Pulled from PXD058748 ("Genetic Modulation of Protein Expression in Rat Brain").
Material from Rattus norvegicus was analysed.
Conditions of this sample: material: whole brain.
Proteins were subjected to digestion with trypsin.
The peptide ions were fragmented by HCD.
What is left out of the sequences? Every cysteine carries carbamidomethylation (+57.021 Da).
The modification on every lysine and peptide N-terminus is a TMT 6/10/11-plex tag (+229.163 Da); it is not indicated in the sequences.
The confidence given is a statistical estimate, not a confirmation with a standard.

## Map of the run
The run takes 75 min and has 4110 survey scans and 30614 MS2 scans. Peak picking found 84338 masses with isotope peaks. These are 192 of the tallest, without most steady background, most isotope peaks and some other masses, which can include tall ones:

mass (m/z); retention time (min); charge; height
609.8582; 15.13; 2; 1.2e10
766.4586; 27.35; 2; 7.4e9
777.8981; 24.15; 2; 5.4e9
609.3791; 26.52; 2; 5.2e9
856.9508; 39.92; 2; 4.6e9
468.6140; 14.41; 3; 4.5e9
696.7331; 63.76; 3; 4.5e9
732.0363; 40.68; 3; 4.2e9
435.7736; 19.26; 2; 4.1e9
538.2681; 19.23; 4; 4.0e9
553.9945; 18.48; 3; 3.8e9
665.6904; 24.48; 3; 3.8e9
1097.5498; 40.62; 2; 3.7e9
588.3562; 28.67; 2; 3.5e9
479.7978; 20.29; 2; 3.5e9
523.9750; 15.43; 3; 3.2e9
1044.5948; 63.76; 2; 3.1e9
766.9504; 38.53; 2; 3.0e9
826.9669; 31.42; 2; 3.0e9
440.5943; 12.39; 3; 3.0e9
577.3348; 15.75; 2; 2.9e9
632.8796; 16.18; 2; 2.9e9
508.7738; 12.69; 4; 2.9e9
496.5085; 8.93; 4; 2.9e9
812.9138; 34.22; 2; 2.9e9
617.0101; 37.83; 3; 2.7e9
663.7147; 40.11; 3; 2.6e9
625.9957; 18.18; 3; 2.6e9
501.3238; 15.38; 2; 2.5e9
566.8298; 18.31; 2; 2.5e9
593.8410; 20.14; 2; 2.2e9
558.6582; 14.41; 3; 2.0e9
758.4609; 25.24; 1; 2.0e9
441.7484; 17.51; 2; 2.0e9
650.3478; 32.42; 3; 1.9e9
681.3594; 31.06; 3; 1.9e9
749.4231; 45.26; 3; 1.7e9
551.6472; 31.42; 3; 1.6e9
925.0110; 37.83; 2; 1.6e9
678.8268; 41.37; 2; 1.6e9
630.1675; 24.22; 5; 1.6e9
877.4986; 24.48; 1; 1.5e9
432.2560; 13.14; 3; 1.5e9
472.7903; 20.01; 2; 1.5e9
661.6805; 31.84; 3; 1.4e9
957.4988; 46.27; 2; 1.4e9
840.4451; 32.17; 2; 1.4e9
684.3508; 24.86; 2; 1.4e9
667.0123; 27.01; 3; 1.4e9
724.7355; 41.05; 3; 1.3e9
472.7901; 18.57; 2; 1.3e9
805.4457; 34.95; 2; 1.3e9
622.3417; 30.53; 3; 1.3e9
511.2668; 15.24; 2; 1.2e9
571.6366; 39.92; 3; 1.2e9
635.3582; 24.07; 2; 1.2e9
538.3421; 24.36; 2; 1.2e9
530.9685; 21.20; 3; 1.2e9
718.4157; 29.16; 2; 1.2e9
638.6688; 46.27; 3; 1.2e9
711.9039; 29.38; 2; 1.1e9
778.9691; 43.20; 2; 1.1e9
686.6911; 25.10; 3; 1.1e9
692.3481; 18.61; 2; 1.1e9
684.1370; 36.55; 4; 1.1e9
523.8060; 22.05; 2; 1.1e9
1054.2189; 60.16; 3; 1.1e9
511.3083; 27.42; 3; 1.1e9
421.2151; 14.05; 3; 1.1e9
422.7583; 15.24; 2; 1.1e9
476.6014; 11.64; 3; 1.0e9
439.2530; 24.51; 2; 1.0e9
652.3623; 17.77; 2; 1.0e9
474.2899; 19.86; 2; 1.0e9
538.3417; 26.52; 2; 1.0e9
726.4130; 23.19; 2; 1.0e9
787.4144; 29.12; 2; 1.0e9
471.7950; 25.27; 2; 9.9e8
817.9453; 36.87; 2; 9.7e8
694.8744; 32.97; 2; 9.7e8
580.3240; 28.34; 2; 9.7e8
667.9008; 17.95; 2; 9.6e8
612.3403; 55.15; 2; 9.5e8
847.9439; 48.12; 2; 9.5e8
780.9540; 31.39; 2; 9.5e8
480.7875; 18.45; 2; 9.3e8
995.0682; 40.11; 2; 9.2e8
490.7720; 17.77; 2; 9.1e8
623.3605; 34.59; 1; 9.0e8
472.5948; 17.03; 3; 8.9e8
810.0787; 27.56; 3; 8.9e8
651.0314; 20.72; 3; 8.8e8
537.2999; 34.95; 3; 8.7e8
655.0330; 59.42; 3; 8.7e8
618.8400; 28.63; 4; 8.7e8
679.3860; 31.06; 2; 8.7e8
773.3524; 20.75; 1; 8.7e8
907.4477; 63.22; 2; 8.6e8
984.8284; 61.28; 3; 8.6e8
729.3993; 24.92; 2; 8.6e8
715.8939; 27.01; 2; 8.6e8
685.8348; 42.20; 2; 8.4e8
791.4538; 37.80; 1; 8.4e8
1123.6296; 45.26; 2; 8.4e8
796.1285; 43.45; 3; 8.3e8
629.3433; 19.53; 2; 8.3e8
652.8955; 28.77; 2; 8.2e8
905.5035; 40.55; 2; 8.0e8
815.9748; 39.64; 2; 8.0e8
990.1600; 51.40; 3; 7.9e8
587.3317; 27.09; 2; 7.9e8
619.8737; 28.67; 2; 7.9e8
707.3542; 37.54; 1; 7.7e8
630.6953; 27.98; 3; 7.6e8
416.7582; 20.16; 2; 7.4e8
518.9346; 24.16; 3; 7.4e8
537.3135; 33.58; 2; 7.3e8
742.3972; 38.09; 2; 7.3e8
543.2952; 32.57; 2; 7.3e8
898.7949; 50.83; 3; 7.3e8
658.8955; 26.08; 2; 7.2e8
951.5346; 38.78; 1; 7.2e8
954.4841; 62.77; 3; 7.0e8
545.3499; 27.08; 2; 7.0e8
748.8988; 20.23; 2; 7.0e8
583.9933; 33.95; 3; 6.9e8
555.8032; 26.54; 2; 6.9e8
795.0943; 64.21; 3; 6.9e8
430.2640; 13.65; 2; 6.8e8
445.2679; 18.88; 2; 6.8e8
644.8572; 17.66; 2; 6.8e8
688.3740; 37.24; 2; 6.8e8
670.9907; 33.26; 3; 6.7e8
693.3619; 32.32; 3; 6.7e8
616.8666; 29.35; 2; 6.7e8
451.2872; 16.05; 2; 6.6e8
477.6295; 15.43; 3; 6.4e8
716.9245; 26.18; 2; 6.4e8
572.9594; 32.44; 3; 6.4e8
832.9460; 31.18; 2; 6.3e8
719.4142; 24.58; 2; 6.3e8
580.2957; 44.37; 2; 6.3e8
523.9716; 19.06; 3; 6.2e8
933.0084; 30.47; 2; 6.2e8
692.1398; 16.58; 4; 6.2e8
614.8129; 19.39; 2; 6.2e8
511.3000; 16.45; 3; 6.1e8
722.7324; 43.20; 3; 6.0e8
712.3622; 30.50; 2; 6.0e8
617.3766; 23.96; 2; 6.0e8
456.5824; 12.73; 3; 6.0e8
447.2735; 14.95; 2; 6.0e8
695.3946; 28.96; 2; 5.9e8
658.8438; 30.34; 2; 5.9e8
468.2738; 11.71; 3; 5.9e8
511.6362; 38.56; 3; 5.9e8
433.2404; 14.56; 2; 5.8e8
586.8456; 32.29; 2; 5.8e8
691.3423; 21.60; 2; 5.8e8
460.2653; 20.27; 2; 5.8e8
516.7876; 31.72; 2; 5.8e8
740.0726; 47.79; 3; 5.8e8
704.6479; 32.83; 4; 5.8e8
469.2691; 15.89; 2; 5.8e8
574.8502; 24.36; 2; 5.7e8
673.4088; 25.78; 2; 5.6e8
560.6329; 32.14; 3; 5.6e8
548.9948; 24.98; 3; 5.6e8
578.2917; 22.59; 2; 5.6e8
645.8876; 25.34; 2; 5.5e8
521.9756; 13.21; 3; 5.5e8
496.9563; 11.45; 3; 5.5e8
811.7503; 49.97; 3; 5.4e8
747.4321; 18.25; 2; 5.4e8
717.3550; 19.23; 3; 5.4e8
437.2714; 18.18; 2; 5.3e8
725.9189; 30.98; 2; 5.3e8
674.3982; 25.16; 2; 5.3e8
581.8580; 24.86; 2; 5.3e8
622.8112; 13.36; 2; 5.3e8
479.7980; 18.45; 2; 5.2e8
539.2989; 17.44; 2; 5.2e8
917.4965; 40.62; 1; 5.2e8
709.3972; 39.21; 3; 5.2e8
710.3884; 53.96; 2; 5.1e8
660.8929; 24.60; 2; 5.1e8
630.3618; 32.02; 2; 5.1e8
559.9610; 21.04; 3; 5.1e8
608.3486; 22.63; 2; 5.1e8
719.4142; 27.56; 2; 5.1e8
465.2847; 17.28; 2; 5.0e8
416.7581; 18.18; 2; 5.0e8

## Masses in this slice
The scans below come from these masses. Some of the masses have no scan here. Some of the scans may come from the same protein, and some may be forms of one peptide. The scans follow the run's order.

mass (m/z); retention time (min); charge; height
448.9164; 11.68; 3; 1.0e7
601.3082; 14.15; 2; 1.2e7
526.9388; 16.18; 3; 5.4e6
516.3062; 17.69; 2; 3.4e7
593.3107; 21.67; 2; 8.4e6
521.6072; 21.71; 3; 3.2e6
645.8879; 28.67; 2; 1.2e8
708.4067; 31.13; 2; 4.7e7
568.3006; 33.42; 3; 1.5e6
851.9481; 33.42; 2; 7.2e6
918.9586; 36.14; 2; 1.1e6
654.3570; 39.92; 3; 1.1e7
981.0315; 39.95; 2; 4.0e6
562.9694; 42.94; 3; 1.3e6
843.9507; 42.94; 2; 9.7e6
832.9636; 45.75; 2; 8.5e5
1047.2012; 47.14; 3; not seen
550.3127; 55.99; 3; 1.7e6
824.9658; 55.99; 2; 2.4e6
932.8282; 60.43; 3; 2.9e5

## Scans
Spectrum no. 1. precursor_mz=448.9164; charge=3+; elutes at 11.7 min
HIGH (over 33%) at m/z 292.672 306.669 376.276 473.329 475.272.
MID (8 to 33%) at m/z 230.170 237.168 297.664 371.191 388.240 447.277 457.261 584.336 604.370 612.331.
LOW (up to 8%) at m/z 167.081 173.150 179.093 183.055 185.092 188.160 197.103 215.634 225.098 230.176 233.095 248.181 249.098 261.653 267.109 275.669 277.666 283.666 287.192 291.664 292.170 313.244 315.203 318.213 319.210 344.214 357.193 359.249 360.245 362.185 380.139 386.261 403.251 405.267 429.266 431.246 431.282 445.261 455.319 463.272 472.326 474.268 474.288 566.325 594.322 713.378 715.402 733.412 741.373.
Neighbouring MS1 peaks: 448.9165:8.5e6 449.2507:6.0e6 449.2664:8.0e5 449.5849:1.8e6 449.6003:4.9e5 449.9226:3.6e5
Top hit: GTSHEMPK
Confidence: 99%
Other candidates: n/a
Labelled peaks: [(475.272, "b3"), (473.329, "y2"), (376.276, "y1"), (306.669, "b4++"), (230.170, "whole tag"), (447.277, "a3"), (388.240, "b2"), (457.261, "b3-H2O"), (612.331, "b4"), (371.191, "b5++"), (584.336, "a4"), (297.664, "b4-H2O++"), (237.168, "y2++"), (604.370, "y3"), (360.245, "a2"), (741.373, "b5"), (713.378, "a5"), (287.192, "b1"), (733.412, "y4"), (594.322, "b4-H2O"), (362.185, "b5-H2O++"), (715.402, "y4-H2O"), (197.103, "int. SH-CO"), (267.109, "int. HE"), (249.098, "int. HE-H2O"), (359.249, "y1-NH3"), (225.098, "int. SH"), (455.319, "y2-H2O")]

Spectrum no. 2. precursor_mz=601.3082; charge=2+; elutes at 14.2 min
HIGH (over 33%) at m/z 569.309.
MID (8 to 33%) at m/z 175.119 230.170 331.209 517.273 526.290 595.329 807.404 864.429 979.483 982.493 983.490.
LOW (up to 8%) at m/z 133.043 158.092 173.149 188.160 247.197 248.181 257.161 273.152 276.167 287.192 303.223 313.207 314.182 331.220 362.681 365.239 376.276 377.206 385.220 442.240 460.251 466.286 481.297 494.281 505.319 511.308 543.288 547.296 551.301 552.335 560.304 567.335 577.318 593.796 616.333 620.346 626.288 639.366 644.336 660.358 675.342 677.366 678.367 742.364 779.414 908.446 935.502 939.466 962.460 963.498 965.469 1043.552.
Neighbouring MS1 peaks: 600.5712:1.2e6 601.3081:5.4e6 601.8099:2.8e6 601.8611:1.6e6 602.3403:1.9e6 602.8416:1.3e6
Top hit: TYTM(ox)EGVR
Confidence: 99%
Other candidates: n/a
Labelled peaks: [(569.309, "p-CH4SO++"), (230.170, "whole tag"), (175.119, "y1"), (807.404, "y7-CH4SO"), (864.429, "b6-CH4SO"), (331.209, "y3"), (595.329, "b3"), (678.367, "b4-CH4SO"), (158.092, "y1-NH3"), (303.223, "a1"), (494.281, "b2"), (466.286, "a2"), (567.335, "a3"), (460.251, "y4"), (543.288, "y5-CH4SO"), (577.318, "b3-H2O"), (314.182, "y3-NH3"), (644.336, "y6-CH4SO"), (331.220, "b1"), (257.161, "y2-NH3"), (963.498, "b7-CH4SO"), (442.240, "y4-H2O"), (742.364, "b4")]

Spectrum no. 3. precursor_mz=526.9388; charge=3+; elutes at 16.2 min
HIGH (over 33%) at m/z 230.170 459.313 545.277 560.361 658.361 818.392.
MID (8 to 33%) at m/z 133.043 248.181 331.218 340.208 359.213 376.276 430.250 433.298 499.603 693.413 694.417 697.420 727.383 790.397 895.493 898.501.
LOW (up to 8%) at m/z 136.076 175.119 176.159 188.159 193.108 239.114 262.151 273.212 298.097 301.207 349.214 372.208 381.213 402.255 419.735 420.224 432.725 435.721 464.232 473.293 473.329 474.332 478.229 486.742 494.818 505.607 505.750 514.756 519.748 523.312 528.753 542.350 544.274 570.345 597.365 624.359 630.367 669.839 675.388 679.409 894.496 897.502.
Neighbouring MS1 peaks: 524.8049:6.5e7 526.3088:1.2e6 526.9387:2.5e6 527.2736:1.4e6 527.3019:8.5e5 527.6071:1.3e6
Top hit: AEDLCHTM(ox)K
Confidence: 99%
Other candidates: n/a
Labelled peaks: [(545.277, "b3"), (560.361, "y3-CH4SO"), (230.170, "whole tag"), (818.392, "b5"), (658.361, "b4"), (459.313, "y2-CH4SO"), (376.276, "y1"), (790.397, "a5"), (430.250, "b2"), (133.043, "imm. C(cam)"), (697.420, "y4-CH4SO"), (273.212, "a1"), (624.359, "y3"), (523.312, "y2"), (349.214, "y4-CH4SO++"), (505.607, "p-CH4SO+++"), (301.207, "b1"), (528.753, "b7++"), (519.748, "b7-H2O++"), (478.229, "b6++"), (372.208, "y4-H2O++"), (630.367, "a4"), (402.255, "a2"), (381.213, "y4++")]

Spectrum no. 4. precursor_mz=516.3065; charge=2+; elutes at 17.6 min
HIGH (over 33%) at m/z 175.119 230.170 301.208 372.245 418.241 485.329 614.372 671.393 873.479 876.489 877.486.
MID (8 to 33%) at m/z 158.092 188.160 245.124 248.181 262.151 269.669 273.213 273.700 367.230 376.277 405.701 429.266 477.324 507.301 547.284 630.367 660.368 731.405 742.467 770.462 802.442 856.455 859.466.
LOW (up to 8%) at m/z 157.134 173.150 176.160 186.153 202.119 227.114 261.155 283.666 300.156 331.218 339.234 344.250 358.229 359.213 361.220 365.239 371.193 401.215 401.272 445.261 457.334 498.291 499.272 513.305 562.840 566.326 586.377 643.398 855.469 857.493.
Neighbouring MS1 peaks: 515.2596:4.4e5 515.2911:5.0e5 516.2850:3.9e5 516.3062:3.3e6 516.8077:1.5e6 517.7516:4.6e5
Top hit: AALEGVSR
Confidence: 95%
Other candidates: n/a
Labelled peaks: [(671.393, "b5"), (230.170, "whole tag"), (175.119, "y1"), (372.245, "b2"), (418.241, "y4"), (485.329, "b3"), (614.372, "b4"), (301.208, "b1"), (731.405, "y7"), (158.092, "y1-NH3"), (245.124, "y2-NH3"), (770.462, "b6"), (507.301, "p-H2O++"), (273.213, "a1"), (742.467, "a6"), (660.368, "y6"), (262.151, "y2"), (547.284, "y5"), (457.334, "a3"), (344.250, "a2"), (586.377, "a4"), (857.493, "b7"), (300.156, "int. LEG"), (401.215, "y4-NH3"), (643.398, "a5"), (361.220, "y3"), (371.193, "int. ALEG")]

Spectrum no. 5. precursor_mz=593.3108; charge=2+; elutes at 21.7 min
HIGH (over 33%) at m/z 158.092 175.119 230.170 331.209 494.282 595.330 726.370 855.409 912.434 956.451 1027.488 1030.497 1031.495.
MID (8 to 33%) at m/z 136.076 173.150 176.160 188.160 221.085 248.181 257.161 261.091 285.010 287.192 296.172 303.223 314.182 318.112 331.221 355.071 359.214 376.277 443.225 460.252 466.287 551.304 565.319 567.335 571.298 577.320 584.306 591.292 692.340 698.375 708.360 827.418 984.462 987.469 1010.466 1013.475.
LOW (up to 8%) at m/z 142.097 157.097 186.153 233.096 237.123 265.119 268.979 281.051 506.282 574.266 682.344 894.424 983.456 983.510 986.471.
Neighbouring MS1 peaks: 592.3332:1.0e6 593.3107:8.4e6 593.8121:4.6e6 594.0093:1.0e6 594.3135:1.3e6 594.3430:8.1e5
Against scan 2, the neutral mass is about 15.99 Da lighter. Recurring here: that scan's b1, b2, b3, y1, y3 and y4. Shifted by that mass: scan 2's b4 to 726.370.
Top hit: TYTMEGVR
Confidence: 99%
Other candidates: n/a
Labelled peaks: [(230.170, "whole tag"), (912.434, "b6"), (175.119, "y1"), (855.409, "b5"), (595.330, "b3"), (331.209, "y3"), (726.370, "b4"), (158.092, "y1-NH3"), (494.282, "b2"), (692.340, "y6"), (303.223, "a1"), (827.418, "a5"), (314.182, "y3-NH3"), (577.320, "b3-H2O"), (584.306, "p-H2O++"), (698.375, "a4"), (331.221, "b1"), (567.335, "a3"), (591.292, "y5"), (708.360, "b4-H2O"), (318.112, "int. MEG"), (136.076, "imm. Y"), (466.287, "a2"), (257.161, "y2-NH3"), (460.252, "y4"), (443.225, "y4-NH3"), (261.091, "int. ME"), (894.424, "b6-H2O"), (237.123, "int. YT-CO"), (157.097, "int. GV"), (265.119, "int. YT"), (574.266, "y5-NH3"), (233.096, "int. TM")]

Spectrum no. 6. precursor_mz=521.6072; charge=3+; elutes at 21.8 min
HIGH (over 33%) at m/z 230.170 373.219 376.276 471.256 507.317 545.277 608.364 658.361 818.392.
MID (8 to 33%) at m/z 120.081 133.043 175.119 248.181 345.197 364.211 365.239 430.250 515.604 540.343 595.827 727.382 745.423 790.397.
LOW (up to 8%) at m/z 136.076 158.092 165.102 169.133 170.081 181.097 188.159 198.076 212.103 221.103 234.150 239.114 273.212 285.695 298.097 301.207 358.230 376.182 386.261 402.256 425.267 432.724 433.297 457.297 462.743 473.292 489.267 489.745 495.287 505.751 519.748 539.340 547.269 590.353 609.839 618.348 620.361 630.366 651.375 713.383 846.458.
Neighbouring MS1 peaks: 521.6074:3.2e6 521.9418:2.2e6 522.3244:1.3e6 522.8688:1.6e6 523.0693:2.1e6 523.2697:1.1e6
Against scan 3, this peptide measures about 15.99 Da lighter. The peaks in common include that scan's b1, b2, b3, b4, b5 and y1. Shifted by that mass, divided by the ion's charge: scan 3's y2 to 507.317, y3 to 608.364, y4++ to 373.219.
Top hit: AEDLCHTMK
Confidence: 99%
Other candidates: n/a
Labelled peaks: [(545.277, "b3"), (230.170, "whole tag"), (376.276, "y1"), (608.364, "y3"), (507.317, "y2"), (373.219, "y4++"), (658.361, "b4"), (818.392, "b5"), (790.397, "a5"), (364.211, "y4-H2O++"), (430.250, "b2"), (133.043, "imm. C(cam)"), (745.423, "y4"), (515.604, "p-H2O+++"), (273.212, "a1"), (301.207, "b1"), (298.097, "int. CH"), (519.748, "b7-H2O++"), (239.114, "int. HT"), (630.366, "a4"), (221.103, "int. HT-H2O"), (402.256, "a2"), (590.353, "y3-H2O")]

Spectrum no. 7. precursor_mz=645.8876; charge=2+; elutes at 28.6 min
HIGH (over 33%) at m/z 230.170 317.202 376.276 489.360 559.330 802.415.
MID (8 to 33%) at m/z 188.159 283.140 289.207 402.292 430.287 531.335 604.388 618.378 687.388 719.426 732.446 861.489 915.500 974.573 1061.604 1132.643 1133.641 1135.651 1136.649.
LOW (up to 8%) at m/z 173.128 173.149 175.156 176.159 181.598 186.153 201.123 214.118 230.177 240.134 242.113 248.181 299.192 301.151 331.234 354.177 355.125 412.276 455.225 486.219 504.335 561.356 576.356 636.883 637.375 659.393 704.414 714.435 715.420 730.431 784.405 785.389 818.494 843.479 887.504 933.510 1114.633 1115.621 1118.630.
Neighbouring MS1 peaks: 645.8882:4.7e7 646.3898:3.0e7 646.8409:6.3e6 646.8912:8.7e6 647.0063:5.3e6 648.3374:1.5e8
Top hit: SLEQDLK
Confidence: 99%
Other candidates: n/a
Labelled peaks: [(230.170, "whole tag"), (802.415, "b5"), (489.360, "y2"), (317.202, "b1"), (376.276, "y1"), (559.330, "b3"), (430.287, "b2"), (289.207, "a1"), (402.292, "a2"), (732.446, "y4"), (604.388, "y3"), (687.388, "b4"), (531.335, "a3"), (861.489, "y5"), (915.500, "b6"), (974.573, "y6"), (659.393, "a4"), (715.420, "y4-NH3"), (636.883, "p-H2O++"), (784.405, "b5-H2O"), (887.504, "a6"), (412.276, "b2-H2O"), (843.479, "y5-H2O"), (637.375, "p-NH3++"), (785.389, "b5-NH3"), (714.435, "y4-H2O"), (486.219, "int. LEQD")]

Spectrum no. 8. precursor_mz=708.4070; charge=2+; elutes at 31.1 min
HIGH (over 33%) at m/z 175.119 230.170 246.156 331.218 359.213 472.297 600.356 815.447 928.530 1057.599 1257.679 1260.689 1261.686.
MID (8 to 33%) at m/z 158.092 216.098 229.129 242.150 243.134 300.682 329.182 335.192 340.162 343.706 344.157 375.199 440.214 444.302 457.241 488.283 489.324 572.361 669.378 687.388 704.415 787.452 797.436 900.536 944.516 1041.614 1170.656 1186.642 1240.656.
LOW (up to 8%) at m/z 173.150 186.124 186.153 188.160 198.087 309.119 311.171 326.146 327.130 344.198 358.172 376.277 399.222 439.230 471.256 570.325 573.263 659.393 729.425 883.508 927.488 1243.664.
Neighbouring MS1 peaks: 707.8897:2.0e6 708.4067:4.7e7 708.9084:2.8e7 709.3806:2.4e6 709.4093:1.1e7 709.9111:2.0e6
Top hit: ELQSQILEAR
Confidence: 99%
Other candidates: n/a
Labelled peaks: [(815.447, "b5"), (246.156, "y2"), (359.213, "b1"), (230.170, "whole tag"), (175.119, "y1"), (600.356, "b3"), (472.297, "b2"), (1057.599, "y9"), (331.218, "a1"), (928.530, "b6"), (687.388, "b4"), (787.452, "a5"), (158.092, "y1-NH3"), (944.516, "y8"), (797.436, "b5-H2O"), (216.098, "int. QS"), (229.129, "y2-NH3"), (242.150, "int. LQ"), (329.182, "int. LQS"), (1041.614, "b7"), (444.302, "a2"), (669.378, "b4-H2O"), (1170.656, "b8"), (457.241, "int. LQSQ"), (488.283, "y4"), (572.361, "a3"), (900.536, "a6"), (243.134, "int. LE"), (344.157, "int. QSQ"), (375.199, "y3"), (729.425, "y6"), (659.393, "a4"), (471.256, "y4-NH3"), (326.146, "int. QSQ-H2O"), (927.488, "y8-NH3"), (198.087, "int. QS-H2O"), (311.171, "int. LQS-H2O"), (358.172, "y3-NH3")]

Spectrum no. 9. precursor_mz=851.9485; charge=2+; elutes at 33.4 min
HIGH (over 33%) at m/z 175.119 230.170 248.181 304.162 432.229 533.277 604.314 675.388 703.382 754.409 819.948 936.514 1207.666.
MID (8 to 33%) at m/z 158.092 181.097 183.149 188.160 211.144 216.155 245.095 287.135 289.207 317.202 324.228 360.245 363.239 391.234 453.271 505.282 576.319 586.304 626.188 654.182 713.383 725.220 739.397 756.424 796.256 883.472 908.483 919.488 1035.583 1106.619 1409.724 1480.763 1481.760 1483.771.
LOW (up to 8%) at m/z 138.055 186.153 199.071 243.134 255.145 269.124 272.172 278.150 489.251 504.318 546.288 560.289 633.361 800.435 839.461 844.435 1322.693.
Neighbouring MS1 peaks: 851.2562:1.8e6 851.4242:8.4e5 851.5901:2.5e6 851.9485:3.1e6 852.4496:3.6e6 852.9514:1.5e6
Top hit: SDTAVPM(ox)PLLEER
Confidence: 99%
Other candidates: n/a
Labelled peaks: [(604.314, "b4"), (703.382, "b5"), (230.170, "whole tag"), (432.229, "b2"), (936.514, "y8-CH4SO"), (819.948, "p-CH4SO++"), (175.119, "y1"), (533.277, "b3"), (675.388, "a5"), (304.162, "y2"), (1207.666, "y11-CH4SO"), (576.319, "a4"), (883.472, "b7-CH4SO"), (183.149, "int. PL-CO"), (756.424, "y6"), (317.202, "b1"), (289.207, "a1"), (211.144, "int. PL"), (1106.619, "y10-CH4SO"), (245.095, "int. PM(ox)"), (739.397, "y6-NH3"), (453.271, "int. PLLE"), (324.228, "int. PLL"), (158.092, "y1-NH3"), (1035.583, "y9-CH4SO"), (505.282, "a3"), (287.135, "y2-NH3"), (586.304, "b4-H2O"), (800.435, "b6"), (546.288, "y4"), (839.461, "y7-CH4SO"), (243.134, "int. LE"), (1322.693, "y12-CH4SO")]

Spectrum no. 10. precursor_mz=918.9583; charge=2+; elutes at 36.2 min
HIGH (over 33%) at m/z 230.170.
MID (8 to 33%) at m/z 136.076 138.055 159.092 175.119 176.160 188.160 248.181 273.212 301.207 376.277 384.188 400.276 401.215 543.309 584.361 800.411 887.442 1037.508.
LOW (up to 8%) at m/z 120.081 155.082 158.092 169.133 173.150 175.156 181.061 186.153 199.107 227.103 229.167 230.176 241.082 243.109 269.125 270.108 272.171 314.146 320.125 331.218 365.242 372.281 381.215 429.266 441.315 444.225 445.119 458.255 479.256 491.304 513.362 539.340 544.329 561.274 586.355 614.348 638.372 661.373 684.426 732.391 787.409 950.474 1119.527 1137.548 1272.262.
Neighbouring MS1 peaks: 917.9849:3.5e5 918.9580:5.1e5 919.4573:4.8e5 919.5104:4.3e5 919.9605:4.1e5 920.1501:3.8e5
Top hit: AQNAADSYSWIPER
Confidence: 99%
Other candidates: n/a
Labelled peaks: [(230.170, "whole tag"), (301.207, "b1"), (175.119, "y1"), (273.212, "a1"), (800.411, "b6"), (159.092, "imm. W"), (401.215, "y3"), (1037.508, "y8"), (384.188, "y3-NH3"), (136.076, "imm. Y"), (543.309, "b3"), (887.442, "b7"), (1119.527, "b9-H2O"), (614.348, "b4"), (429.266, "b2"), (586.355, "a4"), (158.092, "y1-NH3"), (314.146, "int. QNA"), (1137.548, "b9"), (787.409, "y6"), (950.474, "y7")]

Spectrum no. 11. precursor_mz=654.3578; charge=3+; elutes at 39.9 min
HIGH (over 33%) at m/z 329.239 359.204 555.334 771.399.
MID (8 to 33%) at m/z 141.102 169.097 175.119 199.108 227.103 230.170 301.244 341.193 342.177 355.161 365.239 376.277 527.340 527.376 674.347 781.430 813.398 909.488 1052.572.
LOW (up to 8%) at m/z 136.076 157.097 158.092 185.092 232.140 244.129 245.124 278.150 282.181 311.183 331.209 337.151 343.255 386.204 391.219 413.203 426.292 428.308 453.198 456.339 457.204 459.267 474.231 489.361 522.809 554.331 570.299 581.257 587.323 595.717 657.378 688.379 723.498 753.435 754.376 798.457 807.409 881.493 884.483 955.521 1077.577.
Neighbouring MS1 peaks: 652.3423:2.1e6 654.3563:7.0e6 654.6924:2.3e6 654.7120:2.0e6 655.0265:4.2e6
Top hit: VPEPEQPALPSLDPSR
Confidence: 99%
Other candidates: n/a
Labelled peaks: [(359.204, "y3"), (555.334, "b3"), (329.239, "b1"), (771.399, "y7"), (230.170, "whole tag"), (781.430, "b5"), (909.488, "b6"), (227.103, "int. PE"), (1052.572, "y10"), (175.119, "y1"), (301.244, "a1"), (355.161, "int. PEQ"), (169.097, "int. PA"), (141.102, "int. PA-CO"), (342.177, "y3-NH3"), (199.108, "int. PE-CO"), (527.340, "a3"), (341.193, "y3-H2O"), (674.347, "y6"), (753.435, "a5"), (413.203, "int. PSLD"), (881.493, "a6"), (884.483, "y8"), (386.204, "y7++"), (185.092, "int. PS"), (158.092, "y1-NH3"), (955.521, "y9"), (245.124, "y2-NH3"), (157.097, "int. PS-CO"), (453.198, "int. PEPE"), (581.257, "int. PEPEQ"), (457.204, "y4-NH3"), (474.231, "y4"), (337.151, "int. PEQ-H2O"), (282.181, "int. PAL"), (754.376, "y7-NH3"), (1077.577, "b8"), (426.292, "b2")]

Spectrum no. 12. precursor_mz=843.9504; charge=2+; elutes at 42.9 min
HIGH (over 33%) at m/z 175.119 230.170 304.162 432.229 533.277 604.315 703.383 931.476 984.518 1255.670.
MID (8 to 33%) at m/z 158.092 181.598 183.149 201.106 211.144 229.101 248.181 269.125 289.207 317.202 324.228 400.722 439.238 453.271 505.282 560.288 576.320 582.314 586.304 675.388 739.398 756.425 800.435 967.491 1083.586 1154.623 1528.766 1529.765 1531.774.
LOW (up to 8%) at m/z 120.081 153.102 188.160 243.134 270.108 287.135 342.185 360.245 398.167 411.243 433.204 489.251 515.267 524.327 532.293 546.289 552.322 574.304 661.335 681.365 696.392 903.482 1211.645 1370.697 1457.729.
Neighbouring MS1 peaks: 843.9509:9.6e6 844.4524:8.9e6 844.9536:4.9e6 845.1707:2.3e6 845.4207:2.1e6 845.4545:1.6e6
Compared with scan 9, this peptide measures about 16.00 Da lighter. Recurring here: scan 9's b3, b4, b5, b6, y1, y2, y4 and y6.
Top hit: SDTAVPMPLLEER
Confidence: 99%
Other candidates: n/a
Labelled peaks: [(604.315, "b4"), (703.383, "b5"), (432.229, "b2"), (984.518, "y8"), (175.119, "y1"), (304.162, "y2"), (230.170, "whole tag"), (533.277, "b3"), (1255.670, "y11"), (931.476, "b7"), (576.320, "a4"), (211.144, "int. PL"), (183.149, "int. PL-CO"), (675.388, "a5"), (756.425, "y6"), (324.228, "int. PLL"), (739.398, "y6-NH3"), (453.271, "int. PLLE"), (229.101, "int. PM"), (201.106, "int. PM-CO"), (1083.586, "y9"), (1154.623, "y10"), (439.238, "int. PMPL"), (317.202, "b1"), (505.282, "a3"), (289.207, "a1"), (800.435, "b6"), (158.092, "y1-NH3"), (582.314, "int. PLLEE"), (586.304, "b4-H2O"), (967.491, "y8-NH3"), (552.322, "int. PMPLL"), (515.267, "b3-H2O"), (681.365, "int. PMPLLE"), (287.135, "y2-NH3"), (903.482, "a7"), (243.134, "int. LE"), (546.289, "y4"), (342.185, "int. MPL"), (433.204, "y3"), (1370.697, "y12")]

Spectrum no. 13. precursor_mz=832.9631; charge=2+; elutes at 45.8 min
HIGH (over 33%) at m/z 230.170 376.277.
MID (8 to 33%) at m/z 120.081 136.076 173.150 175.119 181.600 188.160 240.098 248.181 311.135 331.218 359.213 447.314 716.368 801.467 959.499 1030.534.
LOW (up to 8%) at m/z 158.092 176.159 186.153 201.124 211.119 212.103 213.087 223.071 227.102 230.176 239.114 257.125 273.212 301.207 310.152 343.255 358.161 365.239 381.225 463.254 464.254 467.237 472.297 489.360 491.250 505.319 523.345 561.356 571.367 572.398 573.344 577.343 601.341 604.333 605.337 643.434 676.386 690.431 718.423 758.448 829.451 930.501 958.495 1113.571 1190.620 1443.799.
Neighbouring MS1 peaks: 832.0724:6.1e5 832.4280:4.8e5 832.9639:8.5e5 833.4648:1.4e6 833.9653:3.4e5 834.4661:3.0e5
Top hit: ELEDLEAM(ox)IK
Confidence: 99%
Other candidates: n/a
Labelled peaks: [(230.170, "whole tag"), (376.277, "y1"), (716.368, "b4"), (359.213, "b1"), (331.218, "a1"), (829.451, "b5"), (572.398, "y3-CH4SO"), (489.360, "y2"), (958.495, "b6"), (643.434, "y4-CH4SO"), (472.297, "b2"), (930.501, "a6"), (573.344, "a3"), (601.341, "b3"), (358.161, "int. LED")]

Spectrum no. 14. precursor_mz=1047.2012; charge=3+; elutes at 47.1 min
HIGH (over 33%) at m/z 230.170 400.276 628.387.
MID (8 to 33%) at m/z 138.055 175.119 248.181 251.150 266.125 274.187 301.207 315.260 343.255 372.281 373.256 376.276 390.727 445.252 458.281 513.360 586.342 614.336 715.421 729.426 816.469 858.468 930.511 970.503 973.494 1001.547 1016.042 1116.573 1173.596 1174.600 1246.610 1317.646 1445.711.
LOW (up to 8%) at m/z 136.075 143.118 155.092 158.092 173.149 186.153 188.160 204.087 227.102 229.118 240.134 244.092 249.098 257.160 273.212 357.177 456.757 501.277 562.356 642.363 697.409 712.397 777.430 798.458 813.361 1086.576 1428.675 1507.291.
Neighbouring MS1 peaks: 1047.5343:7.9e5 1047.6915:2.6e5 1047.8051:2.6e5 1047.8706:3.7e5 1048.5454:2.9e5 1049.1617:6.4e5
Top hit: AVLDSTNADGISALHQACIDENLEVVR
Confidence: 99%
Other candidates: n/a
Labelled peaks: [(230.170, "whole tag"), (628.387, "b4"), (400.276, "b2"), (301.207, "b1"), (175.119, "y1"), (858.468, "y7"), (715.421, "b5"), (930.511, "b7"), (1174.600, "b10 iso1"), (513.360, "b3"), (1317.646, "y11"), (816.469, "b6"), (1173.596, "b10"), (1116.573, "b9"), (1001.547, "b8"), (373.256, "y3"), (251.150, "int. LH"), (266.125, "int. HQ"), (1246.610, "y10"), (372.281, "a2"), (973.494, "y8"), (1445.711, "y12"), (729.426, "y6"), (274.187, "y2"), (798.458, "b6-H2O"), (244.092, "int. EN"), (273.212, "a1"), (357.177, "int. ENL"), (1428.675, "y12-NH3"), (1086.576, "y9"), (158.092, "y1-NH3"), (229.118, "int. LD"), (257.160, "y2-NH3"), (697.409, "b5-H2O"), (712.397, "y6-NH3")]

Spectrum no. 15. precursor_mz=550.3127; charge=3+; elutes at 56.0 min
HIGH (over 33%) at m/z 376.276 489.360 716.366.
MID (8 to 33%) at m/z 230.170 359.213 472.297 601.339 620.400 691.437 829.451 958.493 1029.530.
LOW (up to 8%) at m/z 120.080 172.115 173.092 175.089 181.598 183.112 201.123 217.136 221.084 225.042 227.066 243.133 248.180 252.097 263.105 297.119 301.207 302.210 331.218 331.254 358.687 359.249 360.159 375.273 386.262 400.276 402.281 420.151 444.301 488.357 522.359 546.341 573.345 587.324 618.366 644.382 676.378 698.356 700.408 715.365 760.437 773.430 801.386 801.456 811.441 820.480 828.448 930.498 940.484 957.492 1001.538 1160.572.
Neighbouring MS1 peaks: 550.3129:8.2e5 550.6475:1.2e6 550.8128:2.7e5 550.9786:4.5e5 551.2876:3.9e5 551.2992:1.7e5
Compared with scan 13, the neutral mass is about 16.00 Da lighter. Recurring here: scan 13's b1, b2, b3, b4, b5, b6, y1 and y2.
Top hit: ELEDLEAMIK
Confidence: 99%
Other candidates: n/a
Labelled peaks: [(716.366, "b4"), (376.276, "y1"), (489.360, "y2"), (829.451, "b5"), (958.493, "b6"), (620.400, "y3"), (1029.530, "b7"), (691.437, "y4"), (601.339, "b3"), (230.170, "whole tag"), (472.297, "b2"), (359.213, "b1"), (930.498, "a6"), (698.356, "b4-H2O"), (801.456, "a5"), (820.480, "y5"), (243.133, "int. LE"), (331.218, "a1"), (573.345, "a3"), (444.301, "a2"), (359.249, "y1-NH3"), (1001.538, "a7"), (1160.572, "b8"), (940.484, "b6-H2O"), (811.441, "b5-H2O")]

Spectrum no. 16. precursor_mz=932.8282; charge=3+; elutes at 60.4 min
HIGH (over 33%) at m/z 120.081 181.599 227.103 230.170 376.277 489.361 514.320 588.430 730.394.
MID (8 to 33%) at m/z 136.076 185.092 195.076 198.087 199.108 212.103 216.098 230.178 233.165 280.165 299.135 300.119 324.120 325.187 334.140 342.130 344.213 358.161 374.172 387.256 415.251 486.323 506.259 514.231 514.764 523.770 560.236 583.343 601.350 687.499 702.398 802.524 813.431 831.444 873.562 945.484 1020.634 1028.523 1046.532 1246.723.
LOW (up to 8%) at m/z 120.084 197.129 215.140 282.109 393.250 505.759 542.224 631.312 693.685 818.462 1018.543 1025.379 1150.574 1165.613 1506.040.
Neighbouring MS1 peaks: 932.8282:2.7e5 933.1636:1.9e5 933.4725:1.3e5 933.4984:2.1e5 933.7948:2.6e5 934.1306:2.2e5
Top hit: NAVSETNTFLEDPEFADVVLK
Confidence: 99%
Other candidates: n/a
Labelled peaks: [(376.277, "y1"), (230.170, "whole tag"), (489.361, "y2"), (227.103, "int. PE"), (588.430, "y3"), (514.320, "b3"), (120.081, "imm. F"), (730.394, "b5"), (415.251, "b2"), (945.484, "b7"), (199.108, "int. PE-CO"), (1028.523, "b8-H2O"), (1046.532, "b8"), (601.350, "b4"), (687.499, "y4"), (344.213, "b1"), (831.444, "b6"), (560.236, "int. PEFAD"), (1246.723, "y9"), (802.524, "y5"), (342.130, "int. EDP"), (374.172, "int. PEF"), (873.562, "y6"), (334.140, "int. FAD"), (813.431, "b6-H2O"), (1020.634, "y7"), (486.323, "a3"), (387.256, "a2"), (324.120, "int. EDP-H2O"), (358.161, "int. LED"), (216.098, "int. TN"), (198.087, "int. TN-H2O"), (702.398, "a5"), (583.343, "b4-H2O"), (1018.543, "a8"), (393.250, "y5-NH3++")]

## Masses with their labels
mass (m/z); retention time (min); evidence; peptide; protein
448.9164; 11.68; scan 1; GTSHEMPK; Kif3b
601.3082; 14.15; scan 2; TYTM(ox)EGVR; Kif3b
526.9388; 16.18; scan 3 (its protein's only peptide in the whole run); AEDLCHTM(ox)K; Luzp1 (rests on one peptide)
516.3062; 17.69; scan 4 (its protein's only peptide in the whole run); AALEGVSR; Trim32 (rests on one peptide)
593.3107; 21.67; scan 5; TYTMEGVR; Kif3b
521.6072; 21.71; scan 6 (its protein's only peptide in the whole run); AEDLCHTMK; Luzp1 (rests on one peptide)
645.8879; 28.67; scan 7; SLEQDLK; Mtcl3
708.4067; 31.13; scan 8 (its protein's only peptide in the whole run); ELQSQILEAR; Dpm3 (rests on one peptide)
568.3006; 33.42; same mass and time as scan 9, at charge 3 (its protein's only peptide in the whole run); SDTAVPM(ox)PLLEER; Qng1 (rests on one peptide)
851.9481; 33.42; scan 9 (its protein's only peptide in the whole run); SDTAVPM(ox)PLLEER; Qng1 (rests on one peptide)
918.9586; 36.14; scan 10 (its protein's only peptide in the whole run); AQNAADSYSWIPER; Cd93 (rests on one peptide)
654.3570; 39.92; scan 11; VPEPEQPALPSLDPSR; Ppp1r12c
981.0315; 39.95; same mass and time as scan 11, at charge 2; VPEPEQPALPSLDPSR; Ppp1r12c
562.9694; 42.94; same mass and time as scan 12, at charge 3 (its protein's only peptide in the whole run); SDTAVPMPLLEER; Qng1 (rests on one peptide)
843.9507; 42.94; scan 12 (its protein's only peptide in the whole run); SDTAVPMPLLEER; Qng1 (rests on one peptide)
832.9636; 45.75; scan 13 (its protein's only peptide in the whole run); ELEDLEAM(ox)IK; Prpf40a (rests on one peptide)
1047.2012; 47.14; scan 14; AVLDSTNADGISALHQACIDENLEVVR; Ppp1r12c
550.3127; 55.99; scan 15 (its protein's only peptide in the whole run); ELEDLEAMIK; Prpf40a (rests on one peptide)
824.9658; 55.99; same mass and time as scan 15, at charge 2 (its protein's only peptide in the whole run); ELEDLEAMIK; Prpf40a (rests on one peptide)
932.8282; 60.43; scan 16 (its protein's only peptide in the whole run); NAVSETNTFLEDPEFADVVLK; Pi4k2b (rests on one peptide)

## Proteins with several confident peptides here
- Scans 1, 2 and 5: 2 peptides of Kinesin-like protein (Kif3b, A0ABK0LAF7). These scans cover residues 48-55 and 103-110 of its 747 residues.
- Scans 11 and 14: 2 peptides of Protein phosphatase 1 regulatory subunit (Ppp1r12c, A0A0G2K4R1). These scans cover residues 96-122 and 579-594 of its 784 residues.